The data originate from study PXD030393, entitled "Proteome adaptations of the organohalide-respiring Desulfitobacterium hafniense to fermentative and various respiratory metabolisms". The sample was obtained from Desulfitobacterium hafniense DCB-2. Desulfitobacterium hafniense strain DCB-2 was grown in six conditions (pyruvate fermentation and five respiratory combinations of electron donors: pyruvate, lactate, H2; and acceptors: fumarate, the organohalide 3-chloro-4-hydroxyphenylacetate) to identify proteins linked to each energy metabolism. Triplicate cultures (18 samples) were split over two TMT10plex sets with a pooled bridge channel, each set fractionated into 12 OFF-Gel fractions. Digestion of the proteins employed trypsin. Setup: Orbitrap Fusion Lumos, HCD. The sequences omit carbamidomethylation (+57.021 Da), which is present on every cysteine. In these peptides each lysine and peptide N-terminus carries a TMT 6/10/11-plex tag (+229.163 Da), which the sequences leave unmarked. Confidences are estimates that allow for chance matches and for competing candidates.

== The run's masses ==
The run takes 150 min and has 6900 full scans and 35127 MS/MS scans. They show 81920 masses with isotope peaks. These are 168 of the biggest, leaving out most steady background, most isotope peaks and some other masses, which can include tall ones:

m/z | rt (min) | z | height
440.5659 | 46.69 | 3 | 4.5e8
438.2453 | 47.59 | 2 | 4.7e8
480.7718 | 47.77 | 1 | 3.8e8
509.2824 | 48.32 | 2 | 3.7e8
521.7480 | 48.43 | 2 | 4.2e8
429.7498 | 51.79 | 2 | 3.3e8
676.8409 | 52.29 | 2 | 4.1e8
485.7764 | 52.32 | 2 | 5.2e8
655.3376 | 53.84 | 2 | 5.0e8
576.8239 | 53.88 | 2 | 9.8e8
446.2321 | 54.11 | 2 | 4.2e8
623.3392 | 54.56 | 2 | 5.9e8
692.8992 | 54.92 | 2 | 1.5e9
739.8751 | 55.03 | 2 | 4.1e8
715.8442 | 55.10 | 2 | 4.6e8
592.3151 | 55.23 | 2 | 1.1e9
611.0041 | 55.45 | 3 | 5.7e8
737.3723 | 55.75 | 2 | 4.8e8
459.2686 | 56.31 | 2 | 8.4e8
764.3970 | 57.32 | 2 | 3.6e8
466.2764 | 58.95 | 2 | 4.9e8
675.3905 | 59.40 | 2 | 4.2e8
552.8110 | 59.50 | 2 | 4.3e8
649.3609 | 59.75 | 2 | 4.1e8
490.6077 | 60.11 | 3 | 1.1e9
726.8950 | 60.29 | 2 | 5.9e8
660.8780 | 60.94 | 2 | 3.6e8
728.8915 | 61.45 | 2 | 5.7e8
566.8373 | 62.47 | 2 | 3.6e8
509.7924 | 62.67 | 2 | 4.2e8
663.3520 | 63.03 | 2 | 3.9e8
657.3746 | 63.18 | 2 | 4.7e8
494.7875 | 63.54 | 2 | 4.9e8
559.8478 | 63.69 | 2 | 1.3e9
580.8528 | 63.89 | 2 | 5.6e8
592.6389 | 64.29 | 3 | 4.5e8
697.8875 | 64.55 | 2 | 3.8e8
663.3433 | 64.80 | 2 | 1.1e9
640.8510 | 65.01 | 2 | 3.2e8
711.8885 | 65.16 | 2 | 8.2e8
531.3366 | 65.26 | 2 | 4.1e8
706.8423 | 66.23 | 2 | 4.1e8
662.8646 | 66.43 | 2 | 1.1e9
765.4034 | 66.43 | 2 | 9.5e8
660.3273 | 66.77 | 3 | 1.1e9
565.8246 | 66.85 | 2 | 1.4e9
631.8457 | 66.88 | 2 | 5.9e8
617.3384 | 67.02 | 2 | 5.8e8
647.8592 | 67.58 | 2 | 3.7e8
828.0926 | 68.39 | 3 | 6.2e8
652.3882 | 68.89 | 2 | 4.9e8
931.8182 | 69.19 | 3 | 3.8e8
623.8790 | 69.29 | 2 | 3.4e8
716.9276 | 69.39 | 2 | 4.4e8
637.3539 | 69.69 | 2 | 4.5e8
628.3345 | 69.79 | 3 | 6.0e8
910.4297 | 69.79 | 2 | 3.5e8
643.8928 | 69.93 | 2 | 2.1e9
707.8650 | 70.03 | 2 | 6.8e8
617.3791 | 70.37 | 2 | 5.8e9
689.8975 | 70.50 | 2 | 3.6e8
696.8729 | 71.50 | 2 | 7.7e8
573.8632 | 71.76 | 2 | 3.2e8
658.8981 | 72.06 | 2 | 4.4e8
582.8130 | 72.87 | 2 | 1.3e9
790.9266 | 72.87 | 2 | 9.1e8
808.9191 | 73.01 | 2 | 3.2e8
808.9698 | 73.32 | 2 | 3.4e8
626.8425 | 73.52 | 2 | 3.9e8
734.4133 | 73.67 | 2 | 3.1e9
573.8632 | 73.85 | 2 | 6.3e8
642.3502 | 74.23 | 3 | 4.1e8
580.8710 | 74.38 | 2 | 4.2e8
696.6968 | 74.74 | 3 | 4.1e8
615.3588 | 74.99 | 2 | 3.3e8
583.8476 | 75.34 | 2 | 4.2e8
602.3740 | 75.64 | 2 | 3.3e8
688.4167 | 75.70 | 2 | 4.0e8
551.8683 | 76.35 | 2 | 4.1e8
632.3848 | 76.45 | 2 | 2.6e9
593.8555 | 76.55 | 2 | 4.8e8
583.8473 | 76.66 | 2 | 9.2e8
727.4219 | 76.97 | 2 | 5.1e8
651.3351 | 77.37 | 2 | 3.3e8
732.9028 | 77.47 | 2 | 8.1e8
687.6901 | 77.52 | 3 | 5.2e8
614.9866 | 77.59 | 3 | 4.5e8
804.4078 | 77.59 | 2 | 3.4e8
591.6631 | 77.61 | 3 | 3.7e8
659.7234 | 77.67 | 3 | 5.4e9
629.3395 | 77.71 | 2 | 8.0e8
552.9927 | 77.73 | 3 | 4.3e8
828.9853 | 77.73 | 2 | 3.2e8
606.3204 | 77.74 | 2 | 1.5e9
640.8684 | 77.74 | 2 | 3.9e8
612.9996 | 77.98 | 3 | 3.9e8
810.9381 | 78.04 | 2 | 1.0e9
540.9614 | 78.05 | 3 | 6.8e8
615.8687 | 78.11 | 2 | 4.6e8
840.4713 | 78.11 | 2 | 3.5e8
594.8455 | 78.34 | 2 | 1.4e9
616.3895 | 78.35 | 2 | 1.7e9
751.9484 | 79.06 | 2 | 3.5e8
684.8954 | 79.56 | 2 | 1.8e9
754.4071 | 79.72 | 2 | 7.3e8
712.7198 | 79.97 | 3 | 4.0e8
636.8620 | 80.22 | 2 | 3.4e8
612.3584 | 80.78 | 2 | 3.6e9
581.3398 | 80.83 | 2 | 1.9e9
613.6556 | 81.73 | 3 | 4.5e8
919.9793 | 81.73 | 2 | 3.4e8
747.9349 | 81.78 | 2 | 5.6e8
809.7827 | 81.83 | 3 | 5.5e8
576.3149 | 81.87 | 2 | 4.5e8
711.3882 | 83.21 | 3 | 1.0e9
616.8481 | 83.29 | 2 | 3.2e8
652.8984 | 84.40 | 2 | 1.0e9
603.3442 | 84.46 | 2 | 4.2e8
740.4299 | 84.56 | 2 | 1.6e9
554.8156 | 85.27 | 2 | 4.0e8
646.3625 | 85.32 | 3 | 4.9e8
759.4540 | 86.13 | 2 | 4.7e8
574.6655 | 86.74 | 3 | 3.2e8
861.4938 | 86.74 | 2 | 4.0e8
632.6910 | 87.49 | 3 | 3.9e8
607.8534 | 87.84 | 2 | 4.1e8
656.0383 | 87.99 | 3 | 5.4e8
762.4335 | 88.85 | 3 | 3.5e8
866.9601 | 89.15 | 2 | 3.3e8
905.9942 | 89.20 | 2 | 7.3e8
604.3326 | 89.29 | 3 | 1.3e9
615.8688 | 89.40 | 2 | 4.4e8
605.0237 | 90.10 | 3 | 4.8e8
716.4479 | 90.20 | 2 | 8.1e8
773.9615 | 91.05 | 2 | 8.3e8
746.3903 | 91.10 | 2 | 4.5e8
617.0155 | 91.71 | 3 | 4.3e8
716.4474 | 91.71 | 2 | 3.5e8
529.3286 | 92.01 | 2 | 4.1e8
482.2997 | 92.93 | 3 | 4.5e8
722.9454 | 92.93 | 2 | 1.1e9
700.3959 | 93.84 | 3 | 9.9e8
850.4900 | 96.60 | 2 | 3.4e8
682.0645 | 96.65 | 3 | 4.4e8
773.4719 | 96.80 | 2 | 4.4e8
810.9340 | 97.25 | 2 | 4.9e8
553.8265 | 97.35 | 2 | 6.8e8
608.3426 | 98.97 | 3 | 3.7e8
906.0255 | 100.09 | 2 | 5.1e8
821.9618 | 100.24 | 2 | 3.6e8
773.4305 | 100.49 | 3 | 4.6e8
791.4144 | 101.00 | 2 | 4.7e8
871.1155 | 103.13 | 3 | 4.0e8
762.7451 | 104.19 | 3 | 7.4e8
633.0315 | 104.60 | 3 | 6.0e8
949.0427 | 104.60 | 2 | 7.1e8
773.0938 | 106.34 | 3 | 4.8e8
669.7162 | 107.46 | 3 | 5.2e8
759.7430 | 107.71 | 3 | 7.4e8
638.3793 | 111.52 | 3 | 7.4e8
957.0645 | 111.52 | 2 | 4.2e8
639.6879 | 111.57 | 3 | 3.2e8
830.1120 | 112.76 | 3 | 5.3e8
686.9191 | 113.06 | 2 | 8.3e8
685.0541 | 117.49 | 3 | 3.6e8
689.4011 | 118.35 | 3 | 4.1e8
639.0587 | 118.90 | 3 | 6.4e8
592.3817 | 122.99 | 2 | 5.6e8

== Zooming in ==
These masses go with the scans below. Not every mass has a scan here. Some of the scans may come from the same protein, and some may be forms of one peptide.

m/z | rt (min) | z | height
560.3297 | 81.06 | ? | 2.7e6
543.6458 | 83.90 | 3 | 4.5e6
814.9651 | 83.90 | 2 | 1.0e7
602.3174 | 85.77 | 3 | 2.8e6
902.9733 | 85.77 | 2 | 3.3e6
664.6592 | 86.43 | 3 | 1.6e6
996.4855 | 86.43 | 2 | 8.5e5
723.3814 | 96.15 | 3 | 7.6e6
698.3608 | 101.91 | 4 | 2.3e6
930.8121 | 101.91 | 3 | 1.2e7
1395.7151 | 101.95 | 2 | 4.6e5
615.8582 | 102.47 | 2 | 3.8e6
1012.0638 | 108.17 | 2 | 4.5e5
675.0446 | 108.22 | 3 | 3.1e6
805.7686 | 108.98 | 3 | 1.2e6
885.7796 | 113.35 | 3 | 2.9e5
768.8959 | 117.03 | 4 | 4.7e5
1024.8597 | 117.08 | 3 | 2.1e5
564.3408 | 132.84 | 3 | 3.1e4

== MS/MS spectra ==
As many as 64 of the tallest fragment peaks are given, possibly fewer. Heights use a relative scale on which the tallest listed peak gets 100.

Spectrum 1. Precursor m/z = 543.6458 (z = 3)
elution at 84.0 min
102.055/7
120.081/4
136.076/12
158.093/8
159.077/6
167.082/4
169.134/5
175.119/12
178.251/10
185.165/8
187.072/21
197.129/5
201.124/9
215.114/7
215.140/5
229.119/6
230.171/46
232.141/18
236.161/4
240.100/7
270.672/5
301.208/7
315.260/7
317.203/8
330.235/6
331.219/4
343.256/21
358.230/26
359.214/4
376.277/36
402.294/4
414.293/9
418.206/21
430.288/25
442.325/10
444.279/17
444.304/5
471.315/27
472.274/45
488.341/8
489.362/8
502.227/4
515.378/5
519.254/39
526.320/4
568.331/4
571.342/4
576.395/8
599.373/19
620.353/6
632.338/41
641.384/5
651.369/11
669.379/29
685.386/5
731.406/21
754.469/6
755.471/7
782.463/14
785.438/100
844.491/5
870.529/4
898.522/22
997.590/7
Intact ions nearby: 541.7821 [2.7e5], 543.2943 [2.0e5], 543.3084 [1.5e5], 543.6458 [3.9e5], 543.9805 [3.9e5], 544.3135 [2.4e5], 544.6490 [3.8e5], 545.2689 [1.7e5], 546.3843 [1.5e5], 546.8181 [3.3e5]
Likeliest peptide: LQQADIVITGEGR (0.99)
Ions assigned:
| m/z | ion |
|---|---|
| 102.055 | Imm-E |
| 158.093 | y1-NH3 |
| 159.077 | int(TG) |
| 175.119 | y1 |
| 187.072 | int(AD) |
| 197.129 | int(IT-H2O) |
| 201.124 | int(DI-CO) |
| 215.114 | y2-NH3 |
| 215.140 | int(IT) |
| 229.119 | int(DI) |
| 230.171 | intact tag |
| 232.141 | y2 |
| 315.260 | a1 |
| 343.256 | b1 |
| 418.206 | y4 |
| 471.315 | b2 |
| 502.227 | y5-NH3 |
| 519.254 | y5 |
| 599.373 | b3 |
| 632.338 | y6 |
| 731.406 | y7 |
| 785.438 | b5 |
| 844.491 | y8 |
| 870.529 | a6 |
| 898.522 | b6 |
| 997.590 | b7 |

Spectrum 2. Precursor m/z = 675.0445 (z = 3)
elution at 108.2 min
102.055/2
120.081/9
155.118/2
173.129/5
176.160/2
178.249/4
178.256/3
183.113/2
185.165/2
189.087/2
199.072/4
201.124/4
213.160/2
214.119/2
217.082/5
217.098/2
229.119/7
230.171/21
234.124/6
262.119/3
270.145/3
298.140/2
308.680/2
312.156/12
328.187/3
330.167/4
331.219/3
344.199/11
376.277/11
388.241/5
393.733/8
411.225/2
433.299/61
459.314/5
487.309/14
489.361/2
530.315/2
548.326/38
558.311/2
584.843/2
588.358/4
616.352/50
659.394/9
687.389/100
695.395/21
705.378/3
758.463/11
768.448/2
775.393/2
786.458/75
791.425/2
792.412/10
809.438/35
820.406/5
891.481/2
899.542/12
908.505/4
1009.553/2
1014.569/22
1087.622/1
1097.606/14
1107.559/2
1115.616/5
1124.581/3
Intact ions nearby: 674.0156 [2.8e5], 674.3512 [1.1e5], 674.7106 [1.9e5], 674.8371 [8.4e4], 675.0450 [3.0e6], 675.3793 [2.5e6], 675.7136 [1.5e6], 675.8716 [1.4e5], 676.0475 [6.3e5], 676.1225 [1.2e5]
Likeliest peptide: TGVEAVLDTVNFDGK (0.99)
Ions assigned:
| m/z | ion |
|---|---|
| 102.055 | Imm-E |
| 120.081 | Imm-F |
| 173.129 | int(TV-CO) |
| 183.113 | int(TV-H2O) |
| 185.165 | int(VL-CO) |
| 189.087 | int(DT-CO) |
| 199.072 | int(DT-H2O) |
| 201.124 | int(TV) |
| 213.160 | int(VL) |
| 214.119 | int(VN) |
| 217.082 | int(DT) |
| 229.119 | int(VE) |
| 230.171 | intact tag |
| 234.124 | int(NF-CO) |
| 262.119 | int(NF) |
| 312.156 | int(LDT-H2O) |
| 328.187 | int(VLD) |
| 330.167 | int(LDT) |
| 331.219 | b1 |
| 376.277 | y1 |
| 388.241 | b2 |
| 433.299 | y2 |
| 459.314 | a3 |
| 487.309 | b3 |
| 530.315 | y3-H2O |
| 548.326 | y3 |
| 588.358 | a4 |
| 616.352 | b4 |
| 659.394 | a5 |
| 687.389 | b5 |
| 695.395 | y4 |
| 758.463 | a6 |
| 768.448 | b6-H2O |
| 786.458 | b6 |
| 791.425 | y5-H2O |
| 792.412 | y5-NH3 |
| 809.438 | y5 |
| 891.481 | y6-NH3 |
| 899.542 | b7 |
| 908.505 | y6 |
| 1009.553 | y7 |
| 1014.569 | b8 |
| 1087.622 | a9 |
| 1097.606 | b9-H2O |
| 1107.559 | y8-NH3 |
| 1115.616 | b9 |
| 1124.581 | y8 |

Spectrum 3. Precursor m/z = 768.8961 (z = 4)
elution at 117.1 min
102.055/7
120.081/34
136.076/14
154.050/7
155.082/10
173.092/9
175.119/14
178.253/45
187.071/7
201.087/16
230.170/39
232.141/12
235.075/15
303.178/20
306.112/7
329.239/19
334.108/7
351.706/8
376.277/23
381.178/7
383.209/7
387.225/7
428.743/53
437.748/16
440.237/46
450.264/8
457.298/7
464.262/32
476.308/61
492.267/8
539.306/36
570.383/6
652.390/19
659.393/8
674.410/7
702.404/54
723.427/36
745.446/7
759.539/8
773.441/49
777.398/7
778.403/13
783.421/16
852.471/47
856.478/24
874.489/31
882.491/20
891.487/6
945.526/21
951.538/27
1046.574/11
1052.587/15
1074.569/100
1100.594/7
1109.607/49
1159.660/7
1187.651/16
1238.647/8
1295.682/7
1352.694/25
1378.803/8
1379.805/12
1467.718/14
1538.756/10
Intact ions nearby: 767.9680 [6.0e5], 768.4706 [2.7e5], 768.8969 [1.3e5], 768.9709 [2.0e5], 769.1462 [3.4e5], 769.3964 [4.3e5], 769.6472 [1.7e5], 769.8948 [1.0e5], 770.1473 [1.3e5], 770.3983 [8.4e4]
Likeliest peptide: VFPEATAEIISM(ox)ADGGEGTVEAIVHAGR (0.99)
Ions assigned:
| m/z | ion |
|---|---|
| 102.055 | Imm-E |
| 120.081 | Imm-F |
| 155.082 | int(AT-H2O) |
| 173.092 | int(AT) |
| 175.119 | y1 |
| 187.071 | int(AD) |
| 201.087 | int(EA) |
| 230.170 | intact tag |
| 232.141 | y2 |
| 235.075 | int(SM(ox)) |
| 303.178 | y3 |
| 306.112 | int(SM(ox)A) |
| 329.239 | b1 |
| 334.108 | int(M(ox)AD) |
| 440.237 | y4 |
| 476.308 | b2 |
| 539.306 | y5 |
| 652.390 | y6 |
| 674.410 | a4 |
| 702.404 | b4 |
| 723.427 | y7 |
| 745.446 | a5 |
| 773.441 | b5 |
| 852.471 | y8 |
| 856.478 | b6-H2O |
| 874.489 | b6 |
| 945.526 | b7 |
| 951.538 | y9 |
| 1046.574 | a8 |
| 1052.587 | y10 |
| 1074.569 | b8 |
| 1109.607 | y11 |
| 1159.660 | a9 |
| 1187.651 | b9 |
| 1238.647 | y12 |
| 1295.682 | y13 |
| 1352.694 | y14 |
| 1467.718 | y15 |
| 1538.756 | y16 |

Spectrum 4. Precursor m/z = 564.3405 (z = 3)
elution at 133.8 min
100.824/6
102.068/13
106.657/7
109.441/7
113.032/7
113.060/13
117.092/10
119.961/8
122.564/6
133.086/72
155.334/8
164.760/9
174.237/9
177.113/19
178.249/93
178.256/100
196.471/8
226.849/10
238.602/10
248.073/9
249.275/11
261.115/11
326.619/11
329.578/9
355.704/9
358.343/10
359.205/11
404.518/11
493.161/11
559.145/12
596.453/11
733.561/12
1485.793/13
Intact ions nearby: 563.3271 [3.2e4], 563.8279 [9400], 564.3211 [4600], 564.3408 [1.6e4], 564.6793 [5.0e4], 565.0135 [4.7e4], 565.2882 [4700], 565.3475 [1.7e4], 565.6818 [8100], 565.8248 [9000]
Likeliest peptide: no reliable match

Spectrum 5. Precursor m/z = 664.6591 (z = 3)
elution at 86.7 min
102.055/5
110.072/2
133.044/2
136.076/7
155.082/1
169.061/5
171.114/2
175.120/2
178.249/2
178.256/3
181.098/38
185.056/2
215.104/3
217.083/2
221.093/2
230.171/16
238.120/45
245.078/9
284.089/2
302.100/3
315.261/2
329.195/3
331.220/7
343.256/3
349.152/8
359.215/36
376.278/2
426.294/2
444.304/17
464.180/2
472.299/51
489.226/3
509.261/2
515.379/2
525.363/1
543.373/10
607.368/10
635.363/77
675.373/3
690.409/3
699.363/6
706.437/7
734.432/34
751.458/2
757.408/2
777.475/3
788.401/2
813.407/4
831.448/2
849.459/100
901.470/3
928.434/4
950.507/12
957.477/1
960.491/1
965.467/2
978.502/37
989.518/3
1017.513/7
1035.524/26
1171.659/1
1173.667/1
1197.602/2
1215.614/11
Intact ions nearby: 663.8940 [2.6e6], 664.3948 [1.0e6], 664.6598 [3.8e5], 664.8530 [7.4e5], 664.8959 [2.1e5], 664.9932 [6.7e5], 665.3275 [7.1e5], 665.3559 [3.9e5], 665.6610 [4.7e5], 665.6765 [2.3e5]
Likeliest peptide: ITVM(ox)CDVDNPLCGPR (0.90)
Ions assigned:
| m/z | ion |
|---|---|
| 133.044 | Imm-C(cam) |
| 175.120 | y1 |
| 230.171 | intact tag |
| 315.261 | a1 |
| 329.195 | y3 |
| 343.256 | b1 |
| 426.294 | b2-H2O |
| 444.304 | b2 |
| 489.226 | y4 |
| 515.379 | a3 |
| 525.363 | b3-H2O |
| 543.373 | b3 |
| 690.409 | b4 |
| 699.363 | y6 |
| 813.407 | y7 |
| 901.470 | b6-CH4SO |
| 928.434 | y8 |
| 965.467 | b6 |

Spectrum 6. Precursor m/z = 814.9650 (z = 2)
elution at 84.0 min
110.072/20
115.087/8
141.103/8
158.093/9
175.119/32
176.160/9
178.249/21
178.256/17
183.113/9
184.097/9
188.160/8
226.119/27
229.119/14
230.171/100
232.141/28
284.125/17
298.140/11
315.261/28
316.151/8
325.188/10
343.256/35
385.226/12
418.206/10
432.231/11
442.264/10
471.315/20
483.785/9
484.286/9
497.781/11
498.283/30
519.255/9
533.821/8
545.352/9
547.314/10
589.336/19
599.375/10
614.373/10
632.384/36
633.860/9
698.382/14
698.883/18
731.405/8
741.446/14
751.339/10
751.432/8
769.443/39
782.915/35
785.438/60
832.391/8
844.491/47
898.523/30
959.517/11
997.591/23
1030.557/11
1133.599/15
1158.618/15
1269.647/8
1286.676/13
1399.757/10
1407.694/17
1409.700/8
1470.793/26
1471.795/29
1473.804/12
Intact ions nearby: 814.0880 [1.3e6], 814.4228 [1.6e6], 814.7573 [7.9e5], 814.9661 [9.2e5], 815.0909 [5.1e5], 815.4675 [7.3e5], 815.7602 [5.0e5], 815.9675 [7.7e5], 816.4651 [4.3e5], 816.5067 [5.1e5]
The same neutral mass as scan 1, in a different charge state and at about the same time. The peaks in common include that scan's b6, b7, y1, y2, y4, y5, y7 and y8.
Likeliest peptide: LQQADIVITGEGR (0.99)
Ions assigned:
| m/z | ion |
|---|---|
| 158.093 | y1-NH3 |
| 175.119 | y1 |
| 230.171 | intact tag |
| 232.141 | y2 |
| 315.261 | a1 |
| 343.256 | b1 |
| 418.206 | y4 |
| 471.315 | b2 |
| 519.255 | y5 |
| 599.375 | b3 |
| 731.405 | y7 |
| 785.438 | b5 |
| 844.491 | y8 |
| 898.523 | b6 |
| 959.517 | y9 |
| 997.591 | b7 |
| 1030.557 | y10 |
| 1158.618 | y11 |
| 1269.647 | y12-NH3 |
| 1286.676 | y12 |

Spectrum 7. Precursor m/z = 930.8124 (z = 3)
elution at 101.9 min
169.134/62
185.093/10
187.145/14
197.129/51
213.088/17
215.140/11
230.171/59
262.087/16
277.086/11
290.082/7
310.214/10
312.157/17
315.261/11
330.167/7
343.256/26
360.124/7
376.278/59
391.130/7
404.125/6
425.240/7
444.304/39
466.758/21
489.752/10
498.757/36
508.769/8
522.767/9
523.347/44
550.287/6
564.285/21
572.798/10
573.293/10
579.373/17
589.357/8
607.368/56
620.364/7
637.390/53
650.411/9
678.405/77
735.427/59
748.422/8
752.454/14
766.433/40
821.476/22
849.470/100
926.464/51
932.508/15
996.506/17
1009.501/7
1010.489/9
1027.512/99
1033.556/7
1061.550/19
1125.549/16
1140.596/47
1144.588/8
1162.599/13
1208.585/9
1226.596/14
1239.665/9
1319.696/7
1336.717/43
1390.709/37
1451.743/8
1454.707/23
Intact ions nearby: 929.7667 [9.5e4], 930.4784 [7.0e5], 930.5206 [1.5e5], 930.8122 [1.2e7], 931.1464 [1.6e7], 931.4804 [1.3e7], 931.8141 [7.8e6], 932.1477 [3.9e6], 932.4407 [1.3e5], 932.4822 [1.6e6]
Likeliest peptide: LTYAGNM(ox)ETLDPVITCENFK (0.99)
Ions assigned:
| m/z | ion |
|---|---|
| 169.134 | int(PV-CO) |
| 185.093 | int(DP-CO) |
| 187.145 | int(TL-CO) |
| 197.129 | int(PV) |
| 213.088 | int(DP) |
| 215.140 | int(TL) |
| 230.171 | intact tag |
| 262.087 | int(NM(ox)) |
| 277.086 | int(M(ox)E) |
| 290.082 | int(CE) |
| 310.214 | int(PVI) |
| 312.157 | int(DPV) |
| 315.261 | a1 |
| 330.167 | int(TLD) |
| 343.256 | b1 |
| 376.278 | y1 |
| 391.130 | int(NM(ox)E) |
| 404.125 | int(CEN) |
| 425.240 | int(LDPV) |
| 444.304 | b2 |
| 523.347 | y2 |
| 579.373 | a3 |
| 589.357 | b3-H2O |
| 607.368 | b3 |
| 620.364 | y3-NH3 |
| 637.390 | y3 |
| 650.411 | a4 |
| 678.405 | b4 |
| 735.427 | b5 |
| 748.422 | y4-H2O |
| 766.433 | y4 |
| 821.476 | a6 |
| 849.470 | b6 |
| 926.464 | y5 |
| 932.508 | b7-CH4SO |
| 996.506 | b7 |
| 1009.501 | y6-H2O |
| 1010.489 | y6-NH3 |
| 1027.512 | y6 |
| 1061.550 | b8-CH4SO |
| 1125.549 | b8 |
| 1140.596 | y7 |
| 1162.599 | b9-CH4SO |
| 1208.585 | b9-H2O |
| 1226.596 | b9 |
| 1239.665 | y8 |
| 1319.696 | y9-NH3 |
| 1336.717 | y9 |
| 1390.709 | b11-CH4SO |
| 1451.743 | y10 |
| 1454.707 | b11 |

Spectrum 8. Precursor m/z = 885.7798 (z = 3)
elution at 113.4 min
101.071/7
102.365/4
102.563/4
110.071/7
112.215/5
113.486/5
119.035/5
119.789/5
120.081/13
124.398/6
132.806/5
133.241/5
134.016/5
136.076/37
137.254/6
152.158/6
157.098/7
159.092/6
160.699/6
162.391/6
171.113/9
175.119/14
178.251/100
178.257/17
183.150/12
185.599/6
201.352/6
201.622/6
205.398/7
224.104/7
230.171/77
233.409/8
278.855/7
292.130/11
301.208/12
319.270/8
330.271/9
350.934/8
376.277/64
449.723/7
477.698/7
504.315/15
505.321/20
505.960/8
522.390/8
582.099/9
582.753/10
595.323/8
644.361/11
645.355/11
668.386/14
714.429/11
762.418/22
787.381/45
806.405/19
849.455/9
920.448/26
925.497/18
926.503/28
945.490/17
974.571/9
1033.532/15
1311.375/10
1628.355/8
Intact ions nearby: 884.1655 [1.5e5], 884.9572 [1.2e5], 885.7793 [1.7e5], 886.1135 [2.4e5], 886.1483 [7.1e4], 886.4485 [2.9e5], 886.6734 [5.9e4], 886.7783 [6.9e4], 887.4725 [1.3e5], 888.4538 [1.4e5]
Likeliest peptide: AW(kyn)WENIISGEYQNYYEK (0.45) / AWW(kyn)ENIISGEYQNYYEK (0.45)
Ions assigned (top candidate):
| m/z | ion |
|---|---|
| 101.071 | Imm-Q |
| 136.076 | Imm-Y |
| 159.092 | Imm-W |
| 230.171 | intact tag |
| 301.208 | b1 |
| 376.277 | y1 |
| 505.321 | y2 |
| 668.386 | y3 |
| 806.405 | b4 |
| 920.448 | b5 |
| 945.490 | y5 |
| 1033.532 | b6 |

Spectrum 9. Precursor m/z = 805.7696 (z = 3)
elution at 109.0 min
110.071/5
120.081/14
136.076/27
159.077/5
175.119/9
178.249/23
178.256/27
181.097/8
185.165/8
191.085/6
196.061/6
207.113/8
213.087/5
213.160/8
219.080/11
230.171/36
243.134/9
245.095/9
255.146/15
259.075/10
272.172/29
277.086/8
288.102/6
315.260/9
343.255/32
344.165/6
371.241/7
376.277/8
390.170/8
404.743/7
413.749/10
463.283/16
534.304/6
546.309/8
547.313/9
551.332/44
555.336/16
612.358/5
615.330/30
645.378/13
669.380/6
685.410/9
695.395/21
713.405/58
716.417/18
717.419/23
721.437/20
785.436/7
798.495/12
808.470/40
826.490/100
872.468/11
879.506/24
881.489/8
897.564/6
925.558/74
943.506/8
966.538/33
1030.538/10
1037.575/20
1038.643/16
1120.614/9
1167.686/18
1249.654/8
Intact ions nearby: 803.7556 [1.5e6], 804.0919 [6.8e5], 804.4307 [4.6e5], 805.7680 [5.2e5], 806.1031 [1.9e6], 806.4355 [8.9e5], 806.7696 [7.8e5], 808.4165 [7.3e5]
Likeliest peptide: LPDGTIVLEM(ox)ASASGLPM(ox)VPR (0.99)
Ions assigned:
| m/z | ion |
|---|---|
| 159.077 | int(GT) |
| 175.119 | y1 |
| 185.165 | int(IV-CO) |
| 191.085 | int(M(ox)A-CO) |
| 213.087 | int(PD) |
| 213.160 | int(IV) |
| 219.080 | int(M(ox)A) |
| 230.171 | intact tag |
| 243.134 | int(LE) |
| 245.095 | int(PM(ox)) |
| 255.146 | y2-NH3 |
| 259.075 | int(EM(ox)-H2O) |
| 272.172 | y2 |
| 277.086 | int(EM(ox)) |
| 315.260 | a1 |
| 343.255 | b1 |
| 344.165 | int(PM(ox)V) |
| 371.241 | y3 |
| 390.170 | int(LEM(ox)) |
| 551.332 | y5-CH4SO |
| 555.336 | b3 |
| 612.358 | b4 |
| 615.330 | y5 |
| 685.410 | a5 |
| 695.395 | b5-H2O |
| 713.405 | b5 |
| 721.437 | y7-CH4SO |
| 785.436 | y7 |
| 798.495 | a6 |
| 808.470 | y8-CH4SO |
| 826.490 | b6 |
| 872.468 | y8 |
| 879.506 | y9-CH4SO |
| 897.564 | a7 |
| 925.558 | b7 |
| 943.506 | y9 |
| 966.538 | y10-CH4SO |
| 1030.538 | y10 |
| 1037.575 | y11-CH4SO |
| 1038.643 | b8 |
| 1167.686 | b9 |

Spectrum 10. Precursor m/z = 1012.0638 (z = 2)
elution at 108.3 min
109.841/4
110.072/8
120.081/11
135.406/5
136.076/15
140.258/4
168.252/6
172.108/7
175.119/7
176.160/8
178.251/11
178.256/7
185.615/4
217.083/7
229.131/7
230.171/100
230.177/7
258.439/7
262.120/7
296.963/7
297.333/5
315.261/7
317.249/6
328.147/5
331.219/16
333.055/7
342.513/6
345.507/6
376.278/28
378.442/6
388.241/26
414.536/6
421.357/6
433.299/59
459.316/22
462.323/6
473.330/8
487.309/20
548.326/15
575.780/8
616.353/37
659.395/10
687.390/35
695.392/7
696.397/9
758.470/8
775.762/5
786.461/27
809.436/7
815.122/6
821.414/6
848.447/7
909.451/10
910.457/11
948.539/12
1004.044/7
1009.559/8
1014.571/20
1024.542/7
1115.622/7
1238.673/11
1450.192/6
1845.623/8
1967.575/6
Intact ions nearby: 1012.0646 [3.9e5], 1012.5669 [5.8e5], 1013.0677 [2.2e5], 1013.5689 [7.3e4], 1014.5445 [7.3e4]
Same neutral mass as scan 2, in a different charge state and at about the same time. The peaks in common include scan 2's b8, b9, y1, y2, y3, y4, y5 and y7.
Likeliest peptide: TGVEAVLDTVNFDGK (0.99)
Ions assigned:
| m/z | ion |
|---|---|
| 120.081 | Imm-F |
| 217.083 | int(DT) |
| 230.171 | intact tag |
| 262.120 | int(NF) |
| 331.219 | b1 |
| 376.278 | y1 |
| 388.241 | b2 |
| 433.299 | y2 |
| 459.316 | a3 |
| 487.309 | b3 |
| 548.326 | y3 |
| 616.353 | b4 |
| 659.395 | a5 |
| 687.390 | b5 |
| 695.392 | y4 |
| 786.461 | b6 |
| 809.436 | y5 |
| 1009.559 | y7 |
| 1014.571 | b8 |
| 1115.622 | b9 |

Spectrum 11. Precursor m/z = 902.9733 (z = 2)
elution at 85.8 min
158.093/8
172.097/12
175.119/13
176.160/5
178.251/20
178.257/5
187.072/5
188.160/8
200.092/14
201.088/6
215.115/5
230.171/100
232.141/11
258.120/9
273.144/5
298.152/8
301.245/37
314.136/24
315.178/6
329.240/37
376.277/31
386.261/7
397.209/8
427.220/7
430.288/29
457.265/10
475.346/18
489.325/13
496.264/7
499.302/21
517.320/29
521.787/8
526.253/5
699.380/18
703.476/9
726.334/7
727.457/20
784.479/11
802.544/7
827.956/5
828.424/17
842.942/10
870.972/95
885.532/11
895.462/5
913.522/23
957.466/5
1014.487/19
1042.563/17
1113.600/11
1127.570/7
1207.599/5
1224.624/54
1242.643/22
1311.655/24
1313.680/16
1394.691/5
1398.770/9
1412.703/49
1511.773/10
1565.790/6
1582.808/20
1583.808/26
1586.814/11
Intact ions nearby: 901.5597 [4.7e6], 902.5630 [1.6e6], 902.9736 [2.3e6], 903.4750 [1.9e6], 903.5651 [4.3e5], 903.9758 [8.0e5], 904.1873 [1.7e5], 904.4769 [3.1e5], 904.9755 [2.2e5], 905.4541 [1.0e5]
Likeliest peptide: VTSPLGEEAEAIM(ox)GR (0.99)
Ions assigned:
| m/z | ion |
|---|---|
| 158.093 | y1-NH3 |
| 175.119 | y1 |
| 215.115 | y2-NH3 |
| 230.171 | intact tag |
| 232.141 | y2 |
| 301.245 | a1 |
| 315.178 | y3-CH4SO |
| 329.240 | b1 |
| 397.209 | int(PLGE) |
| 430.288 | b2 |
| 489.325 | a3 |
| 499.302 | y5-CH4SO |
| 517.320 | b3 |
| 526.253 | int(PLGEE) |
| 699.380 | y7-CH4SO |
| 727.457 | b5 |
| 784.479 | b6 |
| 828.424 | y8-CH4SO |
| 870.972 | parent-CH4SO²⁺ |
| 885.532 | a7 |
| 913.522 | b7 |
| 957.466 | y9-CH4SO |
| 1014.487 | y10-CH4SO |
| 1042.563 | b8 |
| 1113.600 | b9 |
| 1127.570 | y11-CH4SO |
| 1224.624 | b10-H2O |
| 1242.643 | b10 |
| 1311.655 | y13-CH4SO |
| 1313.680 | b11 |
| 1412.703 | y14-CH4SO |

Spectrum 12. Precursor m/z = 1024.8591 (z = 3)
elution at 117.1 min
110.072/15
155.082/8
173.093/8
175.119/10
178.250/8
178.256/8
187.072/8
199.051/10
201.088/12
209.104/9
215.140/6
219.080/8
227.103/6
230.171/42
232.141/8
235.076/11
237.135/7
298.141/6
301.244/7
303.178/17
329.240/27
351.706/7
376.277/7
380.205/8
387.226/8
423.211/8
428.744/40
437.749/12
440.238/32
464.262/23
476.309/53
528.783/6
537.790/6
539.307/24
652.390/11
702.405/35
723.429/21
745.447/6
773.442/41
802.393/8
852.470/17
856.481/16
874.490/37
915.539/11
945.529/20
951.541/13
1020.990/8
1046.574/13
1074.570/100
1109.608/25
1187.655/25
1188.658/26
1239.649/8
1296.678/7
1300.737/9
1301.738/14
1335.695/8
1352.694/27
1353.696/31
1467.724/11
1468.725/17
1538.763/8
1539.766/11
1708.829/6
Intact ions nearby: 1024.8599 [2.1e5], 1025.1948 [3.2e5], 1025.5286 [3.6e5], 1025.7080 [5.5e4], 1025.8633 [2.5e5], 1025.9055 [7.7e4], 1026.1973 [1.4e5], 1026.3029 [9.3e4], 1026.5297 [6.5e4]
The same neutral mass as scan 3, at another charge and at about the same time. Recurring here: scan 3's y6, y7, y8, y9, y11, y14, y15 and y16.
Likeliest peptide: VFPEATAEIISM(ox)ADGGEGTVEAIVHAGR (0.99)
Ions assigned:
| m/z | ion |
|---|---|
| 110.072 | Imm-H |
| 155.082 | int(AT-H2O) |
| 173.093 | int(AT) |
| 175.119 | y1 |
| 187.072 | int(AD) |
| 201.088 | int(EA) |
| 209.104 | int(HA) |
| 219.080 | int(M(ox)A) |
| 227.103 | int(PE) |
| 230.171 | intact tag |
| 232.141 | y2 |
| 235.076 | int(SM(ox)) |
| 237.135 | int(VH) |
| 298.141 | int(PEA) |
| 301.244 | a1 |
| 303.178 | y3 |
| 329.240 | b1 |
| 423.211 | y4-NH3 |
| 440.238 | y4 |
| 476.309 | b2 |
| 539.307 | y5 |
| 652.390 | y6 |
| 702.405 | b4 |
| 723.429 | y7 |
| 745.447 | a5 |
| 773.442 | b5 |
| 852.470 | y8 |
| 856.481 | b6-H2O |
| 874.490 | b6 |
| 945.529 | b7 |
| 951.541 | y9 |
| 1046.574 | a8 |
| 1074.570 | b8 |
| 1109.608 | y11 |
| 1187.655 | b9 |
| 1188.658 | b9 isotope |
| 1300.737 | b10 |
| 1301.738 | b10 isotope |
| 1352.694 | y14 |
| 1353.696 | y14 isotope |
| 1467.724 | y15 |
| 1468.725 | y15 isotope |
| 1538.763 | y16 |
| 1539.766 | y16 isotope |
| 1708.829 | y18-CH4SO |

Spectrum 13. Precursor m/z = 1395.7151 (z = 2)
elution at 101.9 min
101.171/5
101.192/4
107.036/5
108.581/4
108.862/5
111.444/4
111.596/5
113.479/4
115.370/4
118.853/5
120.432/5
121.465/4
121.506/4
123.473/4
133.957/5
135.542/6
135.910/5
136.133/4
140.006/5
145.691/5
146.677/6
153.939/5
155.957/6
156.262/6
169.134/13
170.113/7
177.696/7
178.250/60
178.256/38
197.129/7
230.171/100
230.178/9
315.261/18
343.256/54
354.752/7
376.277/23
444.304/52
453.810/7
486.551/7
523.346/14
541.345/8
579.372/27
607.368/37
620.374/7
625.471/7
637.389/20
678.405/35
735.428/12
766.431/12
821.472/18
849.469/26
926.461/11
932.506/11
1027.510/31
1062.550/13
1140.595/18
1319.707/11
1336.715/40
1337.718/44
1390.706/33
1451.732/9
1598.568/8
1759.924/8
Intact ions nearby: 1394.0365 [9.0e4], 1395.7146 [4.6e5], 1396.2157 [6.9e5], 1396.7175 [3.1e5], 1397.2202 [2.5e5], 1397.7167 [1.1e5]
Same neutral mass as scan 7, at another charge and at about the same time. Shared peaks include that scan's y2, y3, y4, y5, y6, y7, y9 and y10.
Likeliest peptide: LTYAGNM(ox)ETLDPVITCENFK (0.99)
Ions assigned:
| m/z | ion |
|---|---|
| 169.134 | int(PV-CO) |
| 197.129 | int(PV) |
| 230.171 | intact tag |
| 315.261 | a1 |
| 343.256 | b1 |
| 376.277 | y1 |
| 444.304 | b2 |
| 523.346 | y2 |
| 579.372 | a3 |
| 607.368 | b3 |
| 637.389 | y3 |
| 678.405 | b4 |
| 735.428 | b5 |
| 766.431 | y4 |
| 821.472 | a6 |
| 849.469 | b6 |
| 926.461 | y5 |
| 932.506 | b7-CH4SO |
| 1027.510 | y6 |
| 1140.595 | y7 |
| 1336.715 | y9 |
| 1337.718 | y9 isotope |
| 1390.706 | b11-CH4SO |
| 1451.732 | y10 |

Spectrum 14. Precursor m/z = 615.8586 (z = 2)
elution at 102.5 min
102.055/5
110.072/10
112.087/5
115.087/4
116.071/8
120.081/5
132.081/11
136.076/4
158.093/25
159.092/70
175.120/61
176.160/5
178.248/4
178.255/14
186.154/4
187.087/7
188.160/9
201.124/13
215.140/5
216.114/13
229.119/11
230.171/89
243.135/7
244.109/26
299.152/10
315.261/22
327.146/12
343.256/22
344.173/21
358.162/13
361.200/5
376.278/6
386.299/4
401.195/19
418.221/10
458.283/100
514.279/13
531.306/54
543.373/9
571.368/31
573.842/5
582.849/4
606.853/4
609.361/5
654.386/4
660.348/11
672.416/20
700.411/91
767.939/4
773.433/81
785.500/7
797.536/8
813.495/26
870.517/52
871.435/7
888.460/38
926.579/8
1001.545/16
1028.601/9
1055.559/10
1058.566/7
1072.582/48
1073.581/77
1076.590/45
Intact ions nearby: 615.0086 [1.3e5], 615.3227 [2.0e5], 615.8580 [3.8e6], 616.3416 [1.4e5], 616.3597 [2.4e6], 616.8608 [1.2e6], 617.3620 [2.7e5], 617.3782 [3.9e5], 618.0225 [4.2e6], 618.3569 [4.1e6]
Likeliest peptide: IDIELGWR (0.99)
Ions assigned:
| m/z | ion |
|---|---|
| 102.055 | Imm-E |
| 112.087 | Imm-R-NH3 |
| 158.093 | y1-NH3 |
| 159.092 | Imm-W |
| 175.120 | y1 |
| 201.124 | int(DI-CO) |
| 215.140 | int(IE-CO) |
| 216.114 | int(GW-CO) |
| 229.119 | int(DI) |
| 230.171 | intact tag |
| 243.135 | int(IE) |
| 244.109 | int(GW) |
| 315.261 | a1 |
| 343.256 | b1 |
| 344.173 | y2-NH3 |
| 358.162 | int(DIE) |
| 361.200 | y2 |
| 401.195 | y3-NH3 |
| 418.221 | y3 |
| 458.283 | b2 |
| 514.279 | y4-NH3 |
| 531.306 | y4 |
| 543.373 | a3 |
| 571.368 | b3 |
| 606.853 | parent-H2O²⁺ |
| 660.348 | y5 |
| 672.416 | a4 |
| 700.411 | b4 |
| 773.433 | y6 |
| 785.500 | a5 |
| 813.495 | b5 |
| 870.517 | b6 |
| 871.435 | y7-NH3 |
| 888.460 | y7 |

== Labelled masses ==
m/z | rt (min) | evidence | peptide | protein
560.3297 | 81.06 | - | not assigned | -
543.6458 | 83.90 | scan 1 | LQQADIVITGEGR | Glycerate kinase (B8G2F9)
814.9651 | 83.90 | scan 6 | LQQADIVITGEGR | Glycerate kinase (B8G2F9)
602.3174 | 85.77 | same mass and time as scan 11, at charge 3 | VTSPLGEEAEAIM(ox)GR | Glycerate kinase (B8G2F9)
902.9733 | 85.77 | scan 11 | VTSPLGEEAEAIM(ox)GR | Glycerate kinase (B8G2F9)
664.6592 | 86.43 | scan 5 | ITVM(ox)CDVDNPLCGPR | Glycerate kinase (B8G2F9)
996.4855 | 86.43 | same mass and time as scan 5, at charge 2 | ITVM(ox)CDVDNPLCGPR | Glycerate kinase (B8G2F9)
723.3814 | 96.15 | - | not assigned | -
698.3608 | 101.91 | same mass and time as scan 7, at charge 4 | LTYAGNM(ox)ETLDPVITCENFK | dTDP-glucose 4,6-dehydratase (B8FVR9)
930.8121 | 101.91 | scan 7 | LTYAGNM(ox)ETLDPVITCENFK | dTDP-glucose 4,6-dehydratase (B8FVR9)
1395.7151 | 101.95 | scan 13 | LTYAGNM(ox)ETLDPVITCENFK | dTDP-glucose 4,6-dehydratase (B8FVR9)
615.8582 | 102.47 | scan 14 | IDIELGWR | dTDP-glucose 4,6-dehydratase (B8FVR9)
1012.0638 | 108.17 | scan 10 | TGVEAVLDTVNFDGK | Glycerate kinase (B8G2F9)
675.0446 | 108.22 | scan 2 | TGVEAVLDTVNFDGK | Glycerate kinase (B8G2F9)
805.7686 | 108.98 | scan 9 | LPDGTIVLEM(ox)ASASGLPM(ox)VPR | Glycerate kinase (B8G2F9)
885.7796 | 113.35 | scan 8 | AW(kyn)WENIISGEYQNYYEK (site uncertain) | dTDP-glucose 4,6-dehydratase (B8FVR9)
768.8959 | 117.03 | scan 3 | VFPEATAEIISM(ox)ADGGEGTVEAIVHAGR | Glycerate kinase (B8G2F9)
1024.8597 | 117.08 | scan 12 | VFPEATAEIISM(ox)ADGGEGTVEAIVHAGR | Glycerate kinase (B8G2F9)
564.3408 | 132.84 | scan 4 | not assigned | -

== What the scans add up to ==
- Scans 1, 2, 3, 5, 6, 9, 10, 11 and 12: 6 peptides of Glycerate kinase (Dhaf_3291, B8G2F9). These scans cover residues 30-57, 65-100, 187-201 and 266-293 of its 380 residues.
- Scans 7, 8, 13 and 14: 3 peptides of dTDP-glucose 4,6-dehydratase (Dhaf_4468, B8FVR9). These scans cover residues 35-54, 288-295 and 316-332 of its 337 residues.